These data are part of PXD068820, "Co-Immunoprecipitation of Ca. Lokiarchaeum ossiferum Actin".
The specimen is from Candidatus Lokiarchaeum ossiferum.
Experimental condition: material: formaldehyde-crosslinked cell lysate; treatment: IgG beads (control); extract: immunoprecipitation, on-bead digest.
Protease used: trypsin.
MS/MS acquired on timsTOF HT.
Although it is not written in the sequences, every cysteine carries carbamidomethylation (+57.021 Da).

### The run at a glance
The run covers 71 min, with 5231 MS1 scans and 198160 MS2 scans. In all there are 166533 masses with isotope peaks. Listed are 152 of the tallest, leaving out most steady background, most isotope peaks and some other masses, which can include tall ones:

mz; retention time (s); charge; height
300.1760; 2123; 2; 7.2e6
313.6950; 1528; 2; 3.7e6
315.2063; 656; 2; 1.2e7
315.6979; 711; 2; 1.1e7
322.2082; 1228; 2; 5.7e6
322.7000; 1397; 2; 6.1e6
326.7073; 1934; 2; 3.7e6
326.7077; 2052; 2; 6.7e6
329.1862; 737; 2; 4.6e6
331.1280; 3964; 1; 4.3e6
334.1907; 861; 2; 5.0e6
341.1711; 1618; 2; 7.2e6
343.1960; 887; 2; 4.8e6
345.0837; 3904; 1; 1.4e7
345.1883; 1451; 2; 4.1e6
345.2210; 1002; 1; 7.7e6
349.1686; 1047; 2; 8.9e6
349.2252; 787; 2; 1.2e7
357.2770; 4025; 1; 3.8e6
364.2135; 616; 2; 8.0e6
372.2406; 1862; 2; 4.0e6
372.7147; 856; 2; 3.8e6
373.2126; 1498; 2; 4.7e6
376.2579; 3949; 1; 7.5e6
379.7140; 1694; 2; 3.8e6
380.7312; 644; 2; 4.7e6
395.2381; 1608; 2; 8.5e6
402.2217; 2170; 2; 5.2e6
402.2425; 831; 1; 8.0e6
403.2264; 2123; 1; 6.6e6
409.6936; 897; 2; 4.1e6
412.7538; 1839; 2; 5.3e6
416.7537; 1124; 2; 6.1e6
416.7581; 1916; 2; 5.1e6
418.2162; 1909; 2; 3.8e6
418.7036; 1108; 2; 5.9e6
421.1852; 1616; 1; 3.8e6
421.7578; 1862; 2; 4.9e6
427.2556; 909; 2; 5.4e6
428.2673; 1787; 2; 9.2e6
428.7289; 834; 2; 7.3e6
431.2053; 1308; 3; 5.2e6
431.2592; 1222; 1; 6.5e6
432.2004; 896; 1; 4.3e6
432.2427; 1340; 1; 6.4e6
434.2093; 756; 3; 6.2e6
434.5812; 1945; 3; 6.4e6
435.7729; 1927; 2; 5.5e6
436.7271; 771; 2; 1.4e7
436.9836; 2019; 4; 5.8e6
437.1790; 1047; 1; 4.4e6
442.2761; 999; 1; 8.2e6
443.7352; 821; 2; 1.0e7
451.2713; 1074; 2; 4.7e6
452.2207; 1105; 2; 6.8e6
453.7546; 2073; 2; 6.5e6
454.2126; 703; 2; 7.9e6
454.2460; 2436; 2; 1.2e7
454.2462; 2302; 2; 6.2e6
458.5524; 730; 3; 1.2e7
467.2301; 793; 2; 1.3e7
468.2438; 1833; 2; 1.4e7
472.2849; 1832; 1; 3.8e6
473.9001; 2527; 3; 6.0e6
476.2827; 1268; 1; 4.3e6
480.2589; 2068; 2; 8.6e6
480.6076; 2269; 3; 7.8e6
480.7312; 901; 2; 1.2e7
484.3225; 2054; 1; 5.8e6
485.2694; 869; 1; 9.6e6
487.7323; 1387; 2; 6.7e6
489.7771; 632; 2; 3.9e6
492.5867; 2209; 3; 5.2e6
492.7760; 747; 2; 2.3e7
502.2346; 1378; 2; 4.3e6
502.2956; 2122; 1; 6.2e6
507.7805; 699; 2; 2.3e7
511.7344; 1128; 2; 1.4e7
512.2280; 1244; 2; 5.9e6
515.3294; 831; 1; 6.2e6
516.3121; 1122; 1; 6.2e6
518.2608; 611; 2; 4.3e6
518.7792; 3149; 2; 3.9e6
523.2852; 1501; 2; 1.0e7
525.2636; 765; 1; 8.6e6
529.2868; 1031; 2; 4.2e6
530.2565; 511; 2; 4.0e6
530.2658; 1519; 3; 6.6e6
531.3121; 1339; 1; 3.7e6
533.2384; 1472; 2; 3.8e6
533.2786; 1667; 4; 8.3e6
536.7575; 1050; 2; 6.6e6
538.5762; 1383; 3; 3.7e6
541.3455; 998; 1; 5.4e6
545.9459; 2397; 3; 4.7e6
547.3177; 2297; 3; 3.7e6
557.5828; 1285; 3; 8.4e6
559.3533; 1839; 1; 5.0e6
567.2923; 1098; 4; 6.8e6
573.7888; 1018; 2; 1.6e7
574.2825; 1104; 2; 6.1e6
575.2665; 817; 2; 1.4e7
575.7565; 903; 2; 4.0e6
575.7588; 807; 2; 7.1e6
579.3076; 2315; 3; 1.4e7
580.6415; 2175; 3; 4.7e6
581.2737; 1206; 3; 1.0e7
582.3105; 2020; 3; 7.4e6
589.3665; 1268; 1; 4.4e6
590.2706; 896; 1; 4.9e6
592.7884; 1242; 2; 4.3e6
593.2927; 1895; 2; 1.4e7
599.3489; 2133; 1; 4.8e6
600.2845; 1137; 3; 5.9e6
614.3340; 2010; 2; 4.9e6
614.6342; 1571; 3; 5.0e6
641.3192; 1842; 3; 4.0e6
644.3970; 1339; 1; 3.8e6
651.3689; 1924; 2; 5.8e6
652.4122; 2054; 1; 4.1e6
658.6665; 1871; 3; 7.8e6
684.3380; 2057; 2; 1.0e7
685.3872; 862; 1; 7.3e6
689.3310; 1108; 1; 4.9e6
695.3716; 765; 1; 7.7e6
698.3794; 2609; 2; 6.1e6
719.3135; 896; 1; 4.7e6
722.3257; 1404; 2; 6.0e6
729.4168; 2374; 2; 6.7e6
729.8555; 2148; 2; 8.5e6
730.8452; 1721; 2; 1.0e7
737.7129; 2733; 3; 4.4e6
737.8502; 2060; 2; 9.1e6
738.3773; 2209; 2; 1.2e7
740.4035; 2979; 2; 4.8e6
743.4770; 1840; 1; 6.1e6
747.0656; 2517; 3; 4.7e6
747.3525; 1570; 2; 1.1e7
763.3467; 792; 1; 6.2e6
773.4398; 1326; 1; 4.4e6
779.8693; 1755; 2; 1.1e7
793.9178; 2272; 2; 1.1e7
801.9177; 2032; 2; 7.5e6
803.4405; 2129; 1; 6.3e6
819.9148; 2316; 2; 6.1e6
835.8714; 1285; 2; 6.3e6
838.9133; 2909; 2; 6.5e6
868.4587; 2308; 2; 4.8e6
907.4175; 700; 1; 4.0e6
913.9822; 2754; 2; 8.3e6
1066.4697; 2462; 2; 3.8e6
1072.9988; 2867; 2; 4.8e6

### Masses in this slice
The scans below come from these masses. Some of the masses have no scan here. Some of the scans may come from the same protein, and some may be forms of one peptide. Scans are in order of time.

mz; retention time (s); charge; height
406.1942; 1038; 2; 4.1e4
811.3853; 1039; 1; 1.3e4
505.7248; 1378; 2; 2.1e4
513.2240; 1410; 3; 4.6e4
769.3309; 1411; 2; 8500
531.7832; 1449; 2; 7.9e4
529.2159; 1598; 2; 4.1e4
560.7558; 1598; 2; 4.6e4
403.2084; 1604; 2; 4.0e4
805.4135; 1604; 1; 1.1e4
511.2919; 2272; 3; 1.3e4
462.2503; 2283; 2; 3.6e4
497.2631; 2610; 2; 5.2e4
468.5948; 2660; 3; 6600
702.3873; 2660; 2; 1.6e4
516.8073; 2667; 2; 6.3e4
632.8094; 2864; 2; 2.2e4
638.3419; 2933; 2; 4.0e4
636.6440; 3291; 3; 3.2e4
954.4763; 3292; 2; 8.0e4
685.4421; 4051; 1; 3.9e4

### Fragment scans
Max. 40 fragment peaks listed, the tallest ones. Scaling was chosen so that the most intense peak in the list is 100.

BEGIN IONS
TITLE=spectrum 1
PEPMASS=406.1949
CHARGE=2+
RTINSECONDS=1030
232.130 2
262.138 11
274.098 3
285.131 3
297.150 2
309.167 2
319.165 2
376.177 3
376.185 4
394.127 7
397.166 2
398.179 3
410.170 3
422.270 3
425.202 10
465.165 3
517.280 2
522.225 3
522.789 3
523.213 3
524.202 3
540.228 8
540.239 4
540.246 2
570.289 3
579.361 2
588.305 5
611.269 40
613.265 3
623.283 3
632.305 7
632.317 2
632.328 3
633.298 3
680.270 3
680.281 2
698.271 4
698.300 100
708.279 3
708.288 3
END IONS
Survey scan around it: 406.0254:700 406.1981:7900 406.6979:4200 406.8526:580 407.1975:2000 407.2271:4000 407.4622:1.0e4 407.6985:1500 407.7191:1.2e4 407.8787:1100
Ranking: {"ISADYDK": "99%"}
Source protein: Formate dehydrogenase subunit beta (NEF87_000179, A0ABY6HMU2)
Interpreted peaks: 262.14 [y2], 425.20 [y3], 522.23 [y4-18], 523.21 [y4-17], 540.23 [y4], 611.27 [y5], 680.28 [y6-18], 698.30 [y6]

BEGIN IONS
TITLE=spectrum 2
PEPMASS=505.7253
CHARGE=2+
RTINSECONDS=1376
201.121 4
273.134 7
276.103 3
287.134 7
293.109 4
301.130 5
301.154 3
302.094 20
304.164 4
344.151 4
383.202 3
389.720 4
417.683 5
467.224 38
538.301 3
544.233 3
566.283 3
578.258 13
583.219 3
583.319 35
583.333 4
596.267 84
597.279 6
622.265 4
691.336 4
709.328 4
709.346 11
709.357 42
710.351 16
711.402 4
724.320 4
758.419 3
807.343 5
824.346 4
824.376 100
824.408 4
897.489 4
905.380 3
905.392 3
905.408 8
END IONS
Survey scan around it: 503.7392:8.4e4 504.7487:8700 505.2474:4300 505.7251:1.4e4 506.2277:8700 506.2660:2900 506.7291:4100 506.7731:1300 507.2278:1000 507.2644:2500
Ranking: {"DADIEYER": "99%"}
Source protein: Formate dehydrogenase subunit beta (NEF87_000179, A0ABY6HMU2)
Interpreted peaks: 287.13 [y2-17], 302.09 [b3], 304.16 [y2], 467.22 [y3], 544.23 [b5], 578.26 [y4-18], 596.27 [y4], 691.34 [y5-18], 709.35 [y5], 807.34 [y6-17], 824.38 [y6]

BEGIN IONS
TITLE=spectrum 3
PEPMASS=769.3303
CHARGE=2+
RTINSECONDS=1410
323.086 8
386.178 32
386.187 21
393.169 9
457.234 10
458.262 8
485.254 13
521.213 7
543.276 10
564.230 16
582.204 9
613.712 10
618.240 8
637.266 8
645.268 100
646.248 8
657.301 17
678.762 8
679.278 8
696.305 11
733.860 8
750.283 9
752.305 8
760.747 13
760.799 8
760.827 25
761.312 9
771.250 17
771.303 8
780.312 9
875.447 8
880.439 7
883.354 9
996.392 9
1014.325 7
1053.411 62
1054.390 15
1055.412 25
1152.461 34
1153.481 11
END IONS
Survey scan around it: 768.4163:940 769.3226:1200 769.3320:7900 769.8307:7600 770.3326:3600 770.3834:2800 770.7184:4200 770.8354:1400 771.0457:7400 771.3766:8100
Ranking: {"FTHVGDTCVECGR": "99%"}
Source protein: Formate dehydrogenase subunit beta (NEF87_000179, A0ABY6HMU2)
Interpreted peaks: 386.19 [b3], 485.25 [b4], 521.21 [y4], 645.27 [y11^2], 657.30 [b6], 760.83 [parent-17^2], 780.31 [y6], 996.39 [y8], 1053.41 [y9], 1152.46 [y10]

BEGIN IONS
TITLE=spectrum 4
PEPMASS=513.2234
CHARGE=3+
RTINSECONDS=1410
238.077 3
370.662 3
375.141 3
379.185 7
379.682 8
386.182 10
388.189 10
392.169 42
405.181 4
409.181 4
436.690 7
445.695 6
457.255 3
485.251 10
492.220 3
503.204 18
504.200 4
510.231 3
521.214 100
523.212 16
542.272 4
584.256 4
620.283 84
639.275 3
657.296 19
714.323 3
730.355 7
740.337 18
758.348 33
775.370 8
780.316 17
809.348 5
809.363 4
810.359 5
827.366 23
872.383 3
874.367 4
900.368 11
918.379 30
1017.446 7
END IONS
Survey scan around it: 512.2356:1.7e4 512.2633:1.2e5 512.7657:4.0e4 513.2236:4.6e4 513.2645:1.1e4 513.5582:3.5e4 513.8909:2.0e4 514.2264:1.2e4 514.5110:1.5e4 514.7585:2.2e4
The same neutral mass as scan 3, at another charge and at about the same time. Recurring here: that scan's b3, b4, b6, y4 and y6.
Ranking: {"FTHVGDTCVECGR": "99%"}
Source protein: Formate dehydrogenase subunit beta (NEF87_000179, A0ABY6HMU2)
Interpreted peaks: 375.14 [y3-17], 386.18 [b3], 392.17 [y3], 409.18 [HVGD internal], 457.26 [a4], 485.25 [b4], 503.20 [y4-18], 521.21 [y4], 542.27 [b5], 620.28 [y5], 657.30 [b6], 730.36 [a7], 740.34 [b7-18], 758.35 [b7], 780.32 [y6], 900.37 [b8-18], 918.38 [b8], 1017.45 [b9]

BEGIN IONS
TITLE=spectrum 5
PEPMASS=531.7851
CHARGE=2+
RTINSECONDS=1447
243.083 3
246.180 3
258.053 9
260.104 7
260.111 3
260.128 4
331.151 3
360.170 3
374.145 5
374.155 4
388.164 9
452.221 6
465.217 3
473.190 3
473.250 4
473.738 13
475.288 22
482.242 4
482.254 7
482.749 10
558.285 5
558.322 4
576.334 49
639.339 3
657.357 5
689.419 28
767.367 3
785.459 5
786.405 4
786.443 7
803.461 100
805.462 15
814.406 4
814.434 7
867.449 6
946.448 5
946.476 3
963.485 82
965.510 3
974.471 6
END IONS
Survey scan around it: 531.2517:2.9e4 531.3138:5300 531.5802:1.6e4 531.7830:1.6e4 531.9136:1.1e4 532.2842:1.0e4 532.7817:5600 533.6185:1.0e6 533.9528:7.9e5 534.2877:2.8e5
Ranking: {"VCNLTTQVK": "99%"}
Source protein: Formate dehydrogenase subunit beta (NEF87_000179, A0ABY6HMU2)
Interpreted peaks: 246.18 [y2], 260.10 [b2], 374.15 [b3], 388.16 [CNL internal], 473.25 [y8-18^2], 473.74 [y8-17^2], 475.29 [y4], 482.25 [y8^2], 558.32 [y5-18], 576.33 [y5], 689.42 [y6], 785.46 [y7-18], 786.44 [y7-17], 803.46 [y7], 946.48 [y8-17], 963.49 [y8]

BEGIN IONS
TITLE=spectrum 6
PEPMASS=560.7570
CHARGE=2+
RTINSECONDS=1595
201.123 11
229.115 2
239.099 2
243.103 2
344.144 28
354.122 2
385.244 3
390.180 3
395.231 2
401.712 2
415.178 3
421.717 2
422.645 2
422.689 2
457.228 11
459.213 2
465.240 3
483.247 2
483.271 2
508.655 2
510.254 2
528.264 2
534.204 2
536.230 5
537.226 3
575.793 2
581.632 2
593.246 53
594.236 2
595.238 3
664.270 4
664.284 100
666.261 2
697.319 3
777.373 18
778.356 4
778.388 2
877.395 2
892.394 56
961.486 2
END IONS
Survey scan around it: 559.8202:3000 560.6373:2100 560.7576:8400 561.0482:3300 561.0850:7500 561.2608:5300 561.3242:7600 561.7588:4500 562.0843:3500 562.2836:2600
Ranking: {"DIDIAGNCSR": "99%"}
Source protein: Formate dehydrogenase subunit beta (NEF87_000179, A0ABY6HMU2)
Interpreted peaks: 201.12 [a2], 229.12 [b2], 344.14 [b3], 457.23 [b4], 510.25 [b5-18], 528.26 [b5], 536.23 [y4], 593.25 [y5], 664.28 [y6], 777.37 [y7], 892.39 [y8]

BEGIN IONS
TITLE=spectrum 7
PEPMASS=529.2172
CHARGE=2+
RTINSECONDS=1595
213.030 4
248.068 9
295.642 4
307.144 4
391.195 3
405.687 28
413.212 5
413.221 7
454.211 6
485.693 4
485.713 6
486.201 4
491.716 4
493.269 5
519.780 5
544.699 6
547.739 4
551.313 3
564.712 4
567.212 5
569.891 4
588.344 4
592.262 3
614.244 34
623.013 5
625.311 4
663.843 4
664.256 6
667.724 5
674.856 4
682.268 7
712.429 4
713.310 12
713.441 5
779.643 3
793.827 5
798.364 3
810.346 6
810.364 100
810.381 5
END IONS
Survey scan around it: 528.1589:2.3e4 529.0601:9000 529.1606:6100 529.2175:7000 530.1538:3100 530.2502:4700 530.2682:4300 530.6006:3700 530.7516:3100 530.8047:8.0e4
Ranking: {"SCPVCFCK": "99%"}
Source protein: Formate dehydrogenase subunit beta (NEF87_000179, A0ABY6HMU2)
Interpreted peaks: 248.07 [b2], 307.14 [y2], 405.69 [y6^2], 454.21 [y3], 614.24 [y4], 664.26 [PVCFC internal], 713.31 [y5], 810.36 [y6]

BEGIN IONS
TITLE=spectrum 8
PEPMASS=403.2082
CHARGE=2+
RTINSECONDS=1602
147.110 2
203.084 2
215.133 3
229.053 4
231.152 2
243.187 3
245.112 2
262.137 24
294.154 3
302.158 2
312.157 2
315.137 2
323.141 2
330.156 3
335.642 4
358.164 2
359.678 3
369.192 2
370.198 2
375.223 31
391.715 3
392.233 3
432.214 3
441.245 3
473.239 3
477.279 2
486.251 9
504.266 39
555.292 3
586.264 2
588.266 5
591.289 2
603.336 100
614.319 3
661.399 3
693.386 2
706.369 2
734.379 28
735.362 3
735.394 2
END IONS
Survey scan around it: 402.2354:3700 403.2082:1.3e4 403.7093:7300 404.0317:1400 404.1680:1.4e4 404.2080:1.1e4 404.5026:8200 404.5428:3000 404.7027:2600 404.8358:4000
Ranking: {"AMVELDK": "99%"}
Source protein: Formate dehydrogenase subunit beta (NEF87_000179, A0ABY6HMU2)
Interpreted peaks: 203.08 [b2], 245.11 [y2-17], 262.14 [y2], 302.16 [b3], 375.22 [y3], 473.24 [MVEL internal], 486.25 [y4-18], 504.27 [y4], 603.34 [y5], 734.38 [y6]

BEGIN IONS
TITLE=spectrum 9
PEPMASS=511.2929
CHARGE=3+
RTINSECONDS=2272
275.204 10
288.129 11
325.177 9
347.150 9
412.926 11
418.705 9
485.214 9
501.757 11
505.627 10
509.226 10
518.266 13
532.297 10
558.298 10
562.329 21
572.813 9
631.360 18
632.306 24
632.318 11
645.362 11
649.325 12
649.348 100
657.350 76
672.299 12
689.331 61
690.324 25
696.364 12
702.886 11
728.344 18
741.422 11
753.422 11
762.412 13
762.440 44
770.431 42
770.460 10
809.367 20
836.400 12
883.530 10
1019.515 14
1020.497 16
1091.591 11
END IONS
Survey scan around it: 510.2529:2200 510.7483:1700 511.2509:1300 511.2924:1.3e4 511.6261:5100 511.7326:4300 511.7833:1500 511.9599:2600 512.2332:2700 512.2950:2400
Ranking: {"KNVVSEILSGTEKK": "99%"}
Source protein: Formate dehydrogenase subunit beta (NEF87_000179, A0ABY6HMU2)
Interpreted peaks: 275.20 [y2], 325.18 [y6^2], 505.63 [parent-17^3], 562.33 [y5], 632.32 [y6-17], 645.36 [y12^2], 649.35 [y6], 657.35 [b6], 753.42 [b7-17], 762.44 [y7], 770.43 [b7], 883.53 [b8], 1091.59 [y10]

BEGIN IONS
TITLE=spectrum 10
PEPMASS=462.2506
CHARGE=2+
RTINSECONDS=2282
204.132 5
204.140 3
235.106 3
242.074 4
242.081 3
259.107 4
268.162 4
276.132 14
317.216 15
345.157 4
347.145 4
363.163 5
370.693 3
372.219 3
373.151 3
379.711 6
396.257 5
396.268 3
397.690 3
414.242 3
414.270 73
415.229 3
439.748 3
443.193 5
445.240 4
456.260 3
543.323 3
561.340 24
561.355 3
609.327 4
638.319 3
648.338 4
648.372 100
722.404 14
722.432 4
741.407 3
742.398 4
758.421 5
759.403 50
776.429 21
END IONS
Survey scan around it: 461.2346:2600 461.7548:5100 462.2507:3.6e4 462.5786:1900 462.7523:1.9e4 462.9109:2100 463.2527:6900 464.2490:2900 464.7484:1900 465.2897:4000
Ranking: {"FQSFPLGK": "99%"}
Source protein: Formate dehydrogenase subunit beta (NEF87_000179, A0ABY6HMU2)
Interpreted peaks: 204.13 [y2], 235.11 [SF internal], 259.11 [b2-17], 268.16 [PLG internal], 276.13 [b2], 317.22 [y3], 345.16 [b3-18], 363.16 [b3], 379.71 [y7-18^2], 396.26 [y4-18], 414.27 [y4], 415.23 [FPLG internal], 445.24 [SFPL internal], 561.34 [y5], 648.37 [y6], 758.42 [y7-18], 759.40 [y7-17], 776.43 [y7]

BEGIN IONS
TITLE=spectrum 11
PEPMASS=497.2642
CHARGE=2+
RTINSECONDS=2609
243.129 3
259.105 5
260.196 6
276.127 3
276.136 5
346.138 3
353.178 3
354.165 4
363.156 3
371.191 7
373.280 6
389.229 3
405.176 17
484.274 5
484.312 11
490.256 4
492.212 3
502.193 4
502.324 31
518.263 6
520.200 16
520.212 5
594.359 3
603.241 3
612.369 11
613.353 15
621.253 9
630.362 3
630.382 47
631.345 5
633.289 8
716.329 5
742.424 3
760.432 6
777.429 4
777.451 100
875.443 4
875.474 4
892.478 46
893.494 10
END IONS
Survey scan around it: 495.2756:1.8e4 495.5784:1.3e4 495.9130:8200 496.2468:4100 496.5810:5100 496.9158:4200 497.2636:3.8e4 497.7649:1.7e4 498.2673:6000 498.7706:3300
Ranking: {"TDFQELLK": "99%"}
Source protein: Formate dehydrogenase subunit beta (NEF87_000179, A0ABY6HMU2)
Interpreted peaks: 260.20 [y2], 276.14 [FQ internal], 346.14 [b3-18], 371.19 [QEL internal], 373.28 [y3], 389.23 [y6^2], 405.18 [FQE internal], 484.27 [QELL internal], 484.31 [y4-18], 492.21 [b4], 502.32 [y4], 518.26 [FQEL internal], 603.24 [b5-18], 612.37 [y5-18], 613.35 [y5-17], 621.25 [b5], 630.38 [y5], 716.33 [b6-18], 760.43 [y6-17], 777.45 [y6], 892.48 [y7]

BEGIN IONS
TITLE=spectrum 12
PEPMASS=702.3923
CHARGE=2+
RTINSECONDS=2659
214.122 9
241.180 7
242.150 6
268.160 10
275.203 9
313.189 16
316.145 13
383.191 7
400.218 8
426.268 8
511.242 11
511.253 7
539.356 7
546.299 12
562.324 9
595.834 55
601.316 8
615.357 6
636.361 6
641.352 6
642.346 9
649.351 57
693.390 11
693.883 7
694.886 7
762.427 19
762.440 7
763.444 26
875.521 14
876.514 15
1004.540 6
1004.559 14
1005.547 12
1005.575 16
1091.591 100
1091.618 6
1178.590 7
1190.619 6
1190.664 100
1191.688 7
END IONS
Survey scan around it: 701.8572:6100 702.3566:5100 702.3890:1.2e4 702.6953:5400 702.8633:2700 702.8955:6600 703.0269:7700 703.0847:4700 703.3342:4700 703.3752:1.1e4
Compared with scan 9, this peptide measures about 128.09 Da lighter. Shared peaks include scan 9's y2, y5, y6, y7 and y10. Shifted by that mass: scan 9's b7 to 642.35 (b6 here).
Ranking: {"NVVSEILSGTEKK": "99%"}
Source protein: Formate dehydrogenase subunit beta (NEF87_000179, A0ABY6HMU2)
Interpreted peaks: 214.12 [b2], 275.20 [y2], 313.19 [b3], 383.19 [b4-17], 400.22 [b4], 511.25 [b5-18], 546.30 [y10^2], 562.32 [y5], 595.83 [y11^2], 636.36 [y12-18^2], 642.35 [b6], 649.35 [y6], 693.39 [parent-18^2], 693.88 [parent-17^2], 762.44 [y7], 875.52 [y8], 1004.56 [y9], 1091.59 [y10], 1190.66 [y11]

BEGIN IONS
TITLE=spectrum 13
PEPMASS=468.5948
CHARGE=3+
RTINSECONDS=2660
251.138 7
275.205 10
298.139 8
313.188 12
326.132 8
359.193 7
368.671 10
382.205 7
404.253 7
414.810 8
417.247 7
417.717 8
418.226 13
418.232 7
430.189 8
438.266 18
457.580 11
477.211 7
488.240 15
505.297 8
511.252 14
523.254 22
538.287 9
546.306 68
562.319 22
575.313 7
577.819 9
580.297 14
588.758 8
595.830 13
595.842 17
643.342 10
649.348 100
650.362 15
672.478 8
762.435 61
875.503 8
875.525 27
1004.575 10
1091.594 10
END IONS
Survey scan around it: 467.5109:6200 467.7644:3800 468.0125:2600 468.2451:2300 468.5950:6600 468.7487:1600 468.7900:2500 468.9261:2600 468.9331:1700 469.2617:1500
Same neutral mass as scan 12, in a different charge state and at about the same time. Shared peaks include scan 12's y5, y6, y7, y8, y9, y10, y10^2 and y11^2.
Ranking: {"NVVSEILSGTEKK": "99%"}
Source protein: Formate dehydrogenase subunit beta (NEF87_000179, A0ABY6HMU2)
Interpreted peaks: 275.21 [y2], 313.19 [b3], 359.19 [TEK internal], 382.21 [b4-18], 404.25 [y3], 438.27 [y8^2], 505.30 [y4], 511.25 [b5-18], 546.31 [y10^2], 562.32 [y5], 595.83 [y11^2], 649.35 [y6], 762.44 [y7], 875.53 [y8], 1004.58 [y9], 1091.59 [y10]

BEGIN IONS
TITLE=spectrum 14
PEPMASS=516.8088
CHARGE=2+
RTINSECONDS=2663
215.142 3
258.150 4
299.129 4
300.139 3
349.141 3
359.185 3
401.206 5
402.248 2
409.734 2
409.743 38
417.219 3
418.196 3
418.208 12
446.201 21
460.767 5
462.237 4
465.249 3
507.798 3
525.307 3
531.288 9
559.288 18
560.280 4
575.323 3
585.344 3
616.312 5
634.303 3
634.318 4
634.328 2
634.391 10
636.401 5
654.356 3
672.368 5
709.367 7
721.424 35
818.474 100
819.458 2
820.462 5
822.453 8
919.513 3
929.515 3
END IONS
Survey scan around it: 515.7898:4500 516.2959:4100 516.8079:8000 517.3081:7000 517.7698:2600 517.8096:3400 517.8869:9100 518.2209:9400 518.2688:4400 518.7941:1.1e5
Ranking: {"LTPSNFILK": "95%"}
Source protein: Formate dehydrogenase subunit beta (NEF87_000179, A0ABY6HMU2)
Interpreted peaks: 215.14 [b2], 409.74 [y7^2], 446.20 [PSNF internal], 462.24 [SNFI internal], 507.80 [parent-18^2], 559.29 [PSNFI internal], 634.39 [y5], 672.37 [PSNFIL internal], 721.42 [y6], 818.47 [y7], 919.51 [y8]

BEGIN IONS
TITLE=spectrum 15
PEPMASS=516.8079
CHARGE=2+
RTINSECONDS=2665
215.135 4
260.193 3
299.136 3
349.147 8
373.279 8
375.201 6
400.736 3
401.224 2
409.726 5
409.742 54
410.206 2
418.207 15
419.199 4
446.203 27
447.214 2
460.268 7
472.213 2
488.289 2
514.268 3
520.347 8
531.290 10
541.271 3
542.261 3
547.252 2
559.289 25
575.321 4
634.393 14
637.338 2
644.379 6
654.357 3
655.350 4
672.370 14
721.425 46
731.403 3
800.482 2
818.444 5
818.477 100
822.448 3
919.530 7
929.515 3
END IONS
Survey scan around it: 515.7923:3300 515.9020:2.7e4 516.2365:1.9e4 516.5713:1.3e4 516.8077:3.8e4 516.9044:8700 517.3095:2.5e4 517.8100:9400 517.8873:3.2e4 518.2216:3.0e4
Same precursor as scan 14 and at about the same time. Shared peaks include scan 14's b2, y5, y6, y7, y7^2 and y8.
Ranking: {"LTPSNFILK": "99%"}
Source protein: Formate dehydrogenase subunit beta (NEF87_000179, A0ABY6HMU2)
Interpreted peaks: 215.14 [b2], 260.19 [y2], 299.14 [PSN internal], 373.28 [y3], 375.20 [NFI internal], 400.74 [y7-18^2], 401.22 [y7-17^2], 409.74 [y7^2], 446.20 [PSNF internal], 460.27 [y8^2], 488.29 [NFIL internal], 520.35 [y4], 559.29 [PSNFI internal], 634.39 [y5], 672.37 [PSNFIL internal], 721.43 [y6], 800.48 [y7-18], 818.48 [y7], 919.53 [y8]

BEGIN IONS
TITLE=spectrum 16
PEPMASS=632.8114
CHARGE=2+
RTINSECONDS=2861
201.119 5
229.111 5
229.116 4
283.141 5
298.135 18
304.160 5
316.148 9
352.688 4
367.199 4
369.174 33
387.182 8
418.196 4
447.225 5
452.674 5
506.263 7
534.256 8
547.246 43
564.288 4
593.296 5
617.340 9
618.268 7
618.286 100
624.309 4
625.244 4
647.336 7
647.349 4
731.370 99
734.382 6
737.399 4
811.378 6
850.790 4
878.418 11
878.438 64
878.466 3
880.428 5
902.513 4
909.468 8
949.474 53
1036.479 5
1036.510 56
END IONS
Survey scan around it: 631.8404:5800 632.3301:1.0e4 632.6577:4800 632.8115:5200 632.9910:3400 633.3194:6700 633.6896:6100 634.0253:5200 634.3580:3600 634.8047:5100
Ranking: {"DLSAFLANEER": "99%"}
Source protein: Formate dehydrogenase subunit beta (NEF87_000179, A0ABY6HMU2)
Interpreted peaks: 229.12 [b2], 298.14 [b3-18], 304.16 [y2], 316.15 [b3], 369.17 [b4-18], 387.18 [b4], 506.26 [a5], 534.26 [b5], 547.25 [y4], 618.29 [y5], 624.31 [parent-17^2], 647.34 [b6], 731.37 [y6], 878.44 [y7], 949.47 [y8], 1036.51 [y9]

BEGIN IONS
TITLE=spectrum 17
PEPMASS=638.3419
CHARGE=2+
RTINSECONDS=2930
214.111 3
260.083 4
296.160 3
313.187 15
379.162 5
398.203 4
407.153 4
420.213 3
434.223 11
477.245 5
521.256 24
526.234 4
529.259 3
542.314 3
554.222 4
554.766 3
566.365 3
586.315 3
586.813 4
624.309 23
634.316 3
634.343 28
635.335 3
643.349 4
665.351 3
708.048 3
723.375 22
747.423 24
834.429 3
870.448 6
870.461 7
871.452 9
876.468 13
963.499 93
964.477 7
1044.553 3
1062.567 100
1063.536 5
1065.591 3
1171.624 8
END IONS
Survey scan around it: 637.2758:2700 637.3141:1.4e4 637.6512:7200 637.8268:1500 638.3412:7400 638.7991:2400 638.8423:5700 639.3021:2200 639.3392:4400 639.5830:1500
Relative to scan 13, this peptide measures about 128.09 Da lighter. The peaks in common include scan 13's b3. Shifted by that mass: scan 13's y5 to 434.22 (y4 here), y6 to 521.26 (y5 here), y7 to 634.34 (y6 here), y8 to 747.42 (y7 here), y9 to 876.47 (y8 here).
Ranking: {"NVVSEILSGTEK": "99%"}
Source protein: Formate dehydrogenase subunit beta (NEF87_000179, A0ABY6HMU2)
Interpreted peaks: 296.16 [b3-17], 313.19 [b3], 434.22 [y4], 521.26 [y5], 529.26 [b5], 634.34 [y6], 747.42 [y7], 876.47 [y8], 963.50 [y9], 1044.55 [y10-18], 1062.57 [y10]

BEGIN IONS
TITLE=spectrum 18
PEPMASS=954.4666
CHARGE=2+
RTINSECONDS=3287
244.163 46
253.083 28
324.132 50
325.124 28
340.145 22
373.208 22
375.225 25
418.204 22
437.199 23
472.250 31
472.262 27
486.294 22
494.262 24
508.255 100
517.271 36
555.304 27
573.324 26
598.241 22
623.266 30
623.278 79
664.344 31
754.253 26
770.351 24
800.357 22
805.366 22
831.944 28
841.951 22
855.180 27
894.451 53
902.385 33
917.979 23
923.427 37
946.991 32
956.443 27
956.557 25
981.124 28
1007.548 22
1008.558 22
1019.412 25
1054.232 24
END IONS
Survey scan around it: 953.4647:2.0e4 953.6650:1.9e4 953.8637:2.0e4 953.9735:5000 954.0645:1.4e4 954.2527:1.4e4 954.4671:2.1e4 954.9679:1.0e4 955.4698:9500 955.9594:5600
Ranking: {"DHALADFMIGTYSLPEK": "99%"}
Source protein: Formate dehydrogenase subunit beta (NEF87_000179, A0ABY6HMU2)
Interpreted peaks: 324.13 [b3], 373.21 [y3], 486.29 [y4], 508.26 [b5], 573.32 [y5], 623.28 [b6], 770.35 [b7], 894.45 [y8], 1007.55 [y9], 1008.56 [y9 isotope]

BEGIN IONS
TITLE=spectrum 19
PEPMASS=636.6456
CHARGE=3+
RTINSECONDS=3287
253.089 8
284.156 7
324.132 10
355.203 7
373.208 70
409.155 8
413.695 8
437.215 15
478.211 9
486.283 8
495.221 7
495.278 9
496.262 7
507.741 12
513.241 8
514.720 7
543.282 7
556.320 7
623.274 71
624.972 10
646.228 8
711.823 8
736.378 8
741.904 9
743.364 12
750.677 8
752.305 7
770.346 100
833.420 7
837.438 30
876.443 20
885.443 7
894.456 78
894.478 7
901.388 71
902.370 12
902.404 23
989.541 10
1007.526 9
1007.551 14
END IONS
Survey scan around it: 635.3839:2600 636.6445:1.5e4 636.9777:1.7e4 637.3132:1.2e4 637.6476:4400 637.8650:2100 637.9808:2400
Same neutral mass as scan 18, in a different charge state and at about the same time. The peaks in common include scan 18's b3, b6, b7, y3, y4, y8 and y9.
Ranking: {"DHALADFMIGTYSLPEK": "99%"}
Source protein: Formate dehydrogenase subunit beta (NEF87_000179, A0ABY6HMU2)
Interpreted peaks: 253.09 [b2], 324.13 [b3], 355.20 [y3-18], 373.21 [y3], 437.22 [b4], 486.28 [y4], 495.28 [y9-18^2], 507.74 [b9^2], 623.27 [b6], 711.82 [b13^2], 736.38 [y6], 770.35 [b7], 837.44 [y7], 876.44 [y8-18], 894.46 [y8], 901.39 [b8], 989.54 [y9-18], 1007.55 [y9]

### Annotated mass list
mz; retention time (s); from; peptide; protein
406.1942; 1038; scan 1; ISADYDK; Formate dehydrogenase subunit beta (A0ABY6HMU2)
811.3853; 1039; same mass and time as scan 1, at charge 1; ISADYDK; Formate dehydrogenase subunit beta (A0ABY6HMU2)
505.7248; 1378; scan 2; DADIEYER; Formate dehydrogenase subunit beta (A0ABY6HMU2)
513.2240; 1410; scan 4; FTHVGDTCVECGR; Formate dehydrogenase subunit beta (A0ABY6HMU2)
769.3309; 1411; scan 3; FTHVGDTCVECGR; Formate dehydrogenase subunit beta (A0ABY6HMU2)
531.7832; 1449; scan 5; VCNLTTQVK; Formate dehydrogenase subunit beta (A0ABY6HMU2)
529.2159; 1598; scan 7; SCPVCFCK; Formate dehydrogenase subunit beta (A0ABY6HMU2)
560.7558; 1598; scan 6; DIDIAGNCSR; Formate dehydrogenase subunit beta (A0ABY6HMU2)
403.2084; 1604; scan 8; AMVELDK; Formate dehydrogenase subunit beta (A0ABY6HMU2)
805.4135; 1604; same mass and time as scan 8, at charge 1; AMVELDK; Formate dehydrogenase subunit beta (A0ABY6HMU2)
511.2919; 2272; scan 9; KNVVSEILSGTEKK; Formate dehydrogenase subunit beta (A0ABY6HMU2)
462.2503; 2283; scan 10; FQSFPLGK; Formate dehydrogenase subunit beta (A0ABY6HMU2)
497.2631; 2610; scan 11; TDFQELLK; Formate dehydrogenase subunit beta (A0ABY6HMU2)
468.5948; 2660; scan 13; NVVSEILSGTEKK; Formate dehydrogenase subunit beta (A0ABY6HMU2)
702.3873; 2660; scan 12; NVVSEILSGTEKK; Formate dehydrogenase subunit beta (A0ABY6HMU2)
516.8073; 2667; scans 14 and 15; LTPSNFILK; Formate dehydrogenase subunit beta (A0ABY6HMU2)
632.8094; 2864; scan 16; DLSAFLANEER; Formate dehydrogenase subunit beta (A0ABY6HMU2)
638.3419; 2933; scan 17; NVVSEILSGTEK; Formate dehydrogenase subunit beta (A0ABY6HMU2)
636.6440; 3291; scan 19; DHALADFMIGTYSLPEK; Formate dehydrogenase subunit beta (A0ABY6HMU2)
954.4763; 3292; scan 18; DHALADFMIGTYSLPEK; Formate dehydrogenase subunit beta (A0ABY6HMU2)
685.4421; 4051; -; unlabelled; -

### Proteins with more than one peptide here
- Scans 1, 2, 3, 4, 5, 6, 7, 8, 9, 10, 11, 12, 13, 14, 15, 16, 17, 18 and 19: 15 peptides of Formate dehydrogenase subunit beta (NEF87_000179, A0ABY6HMU2). These scans cover residues 8-15, 20-33, 94-100, 136-152, 158-175, 180-196, 227-233, 249-259, 275-291 and 305-317 of its 360 residues.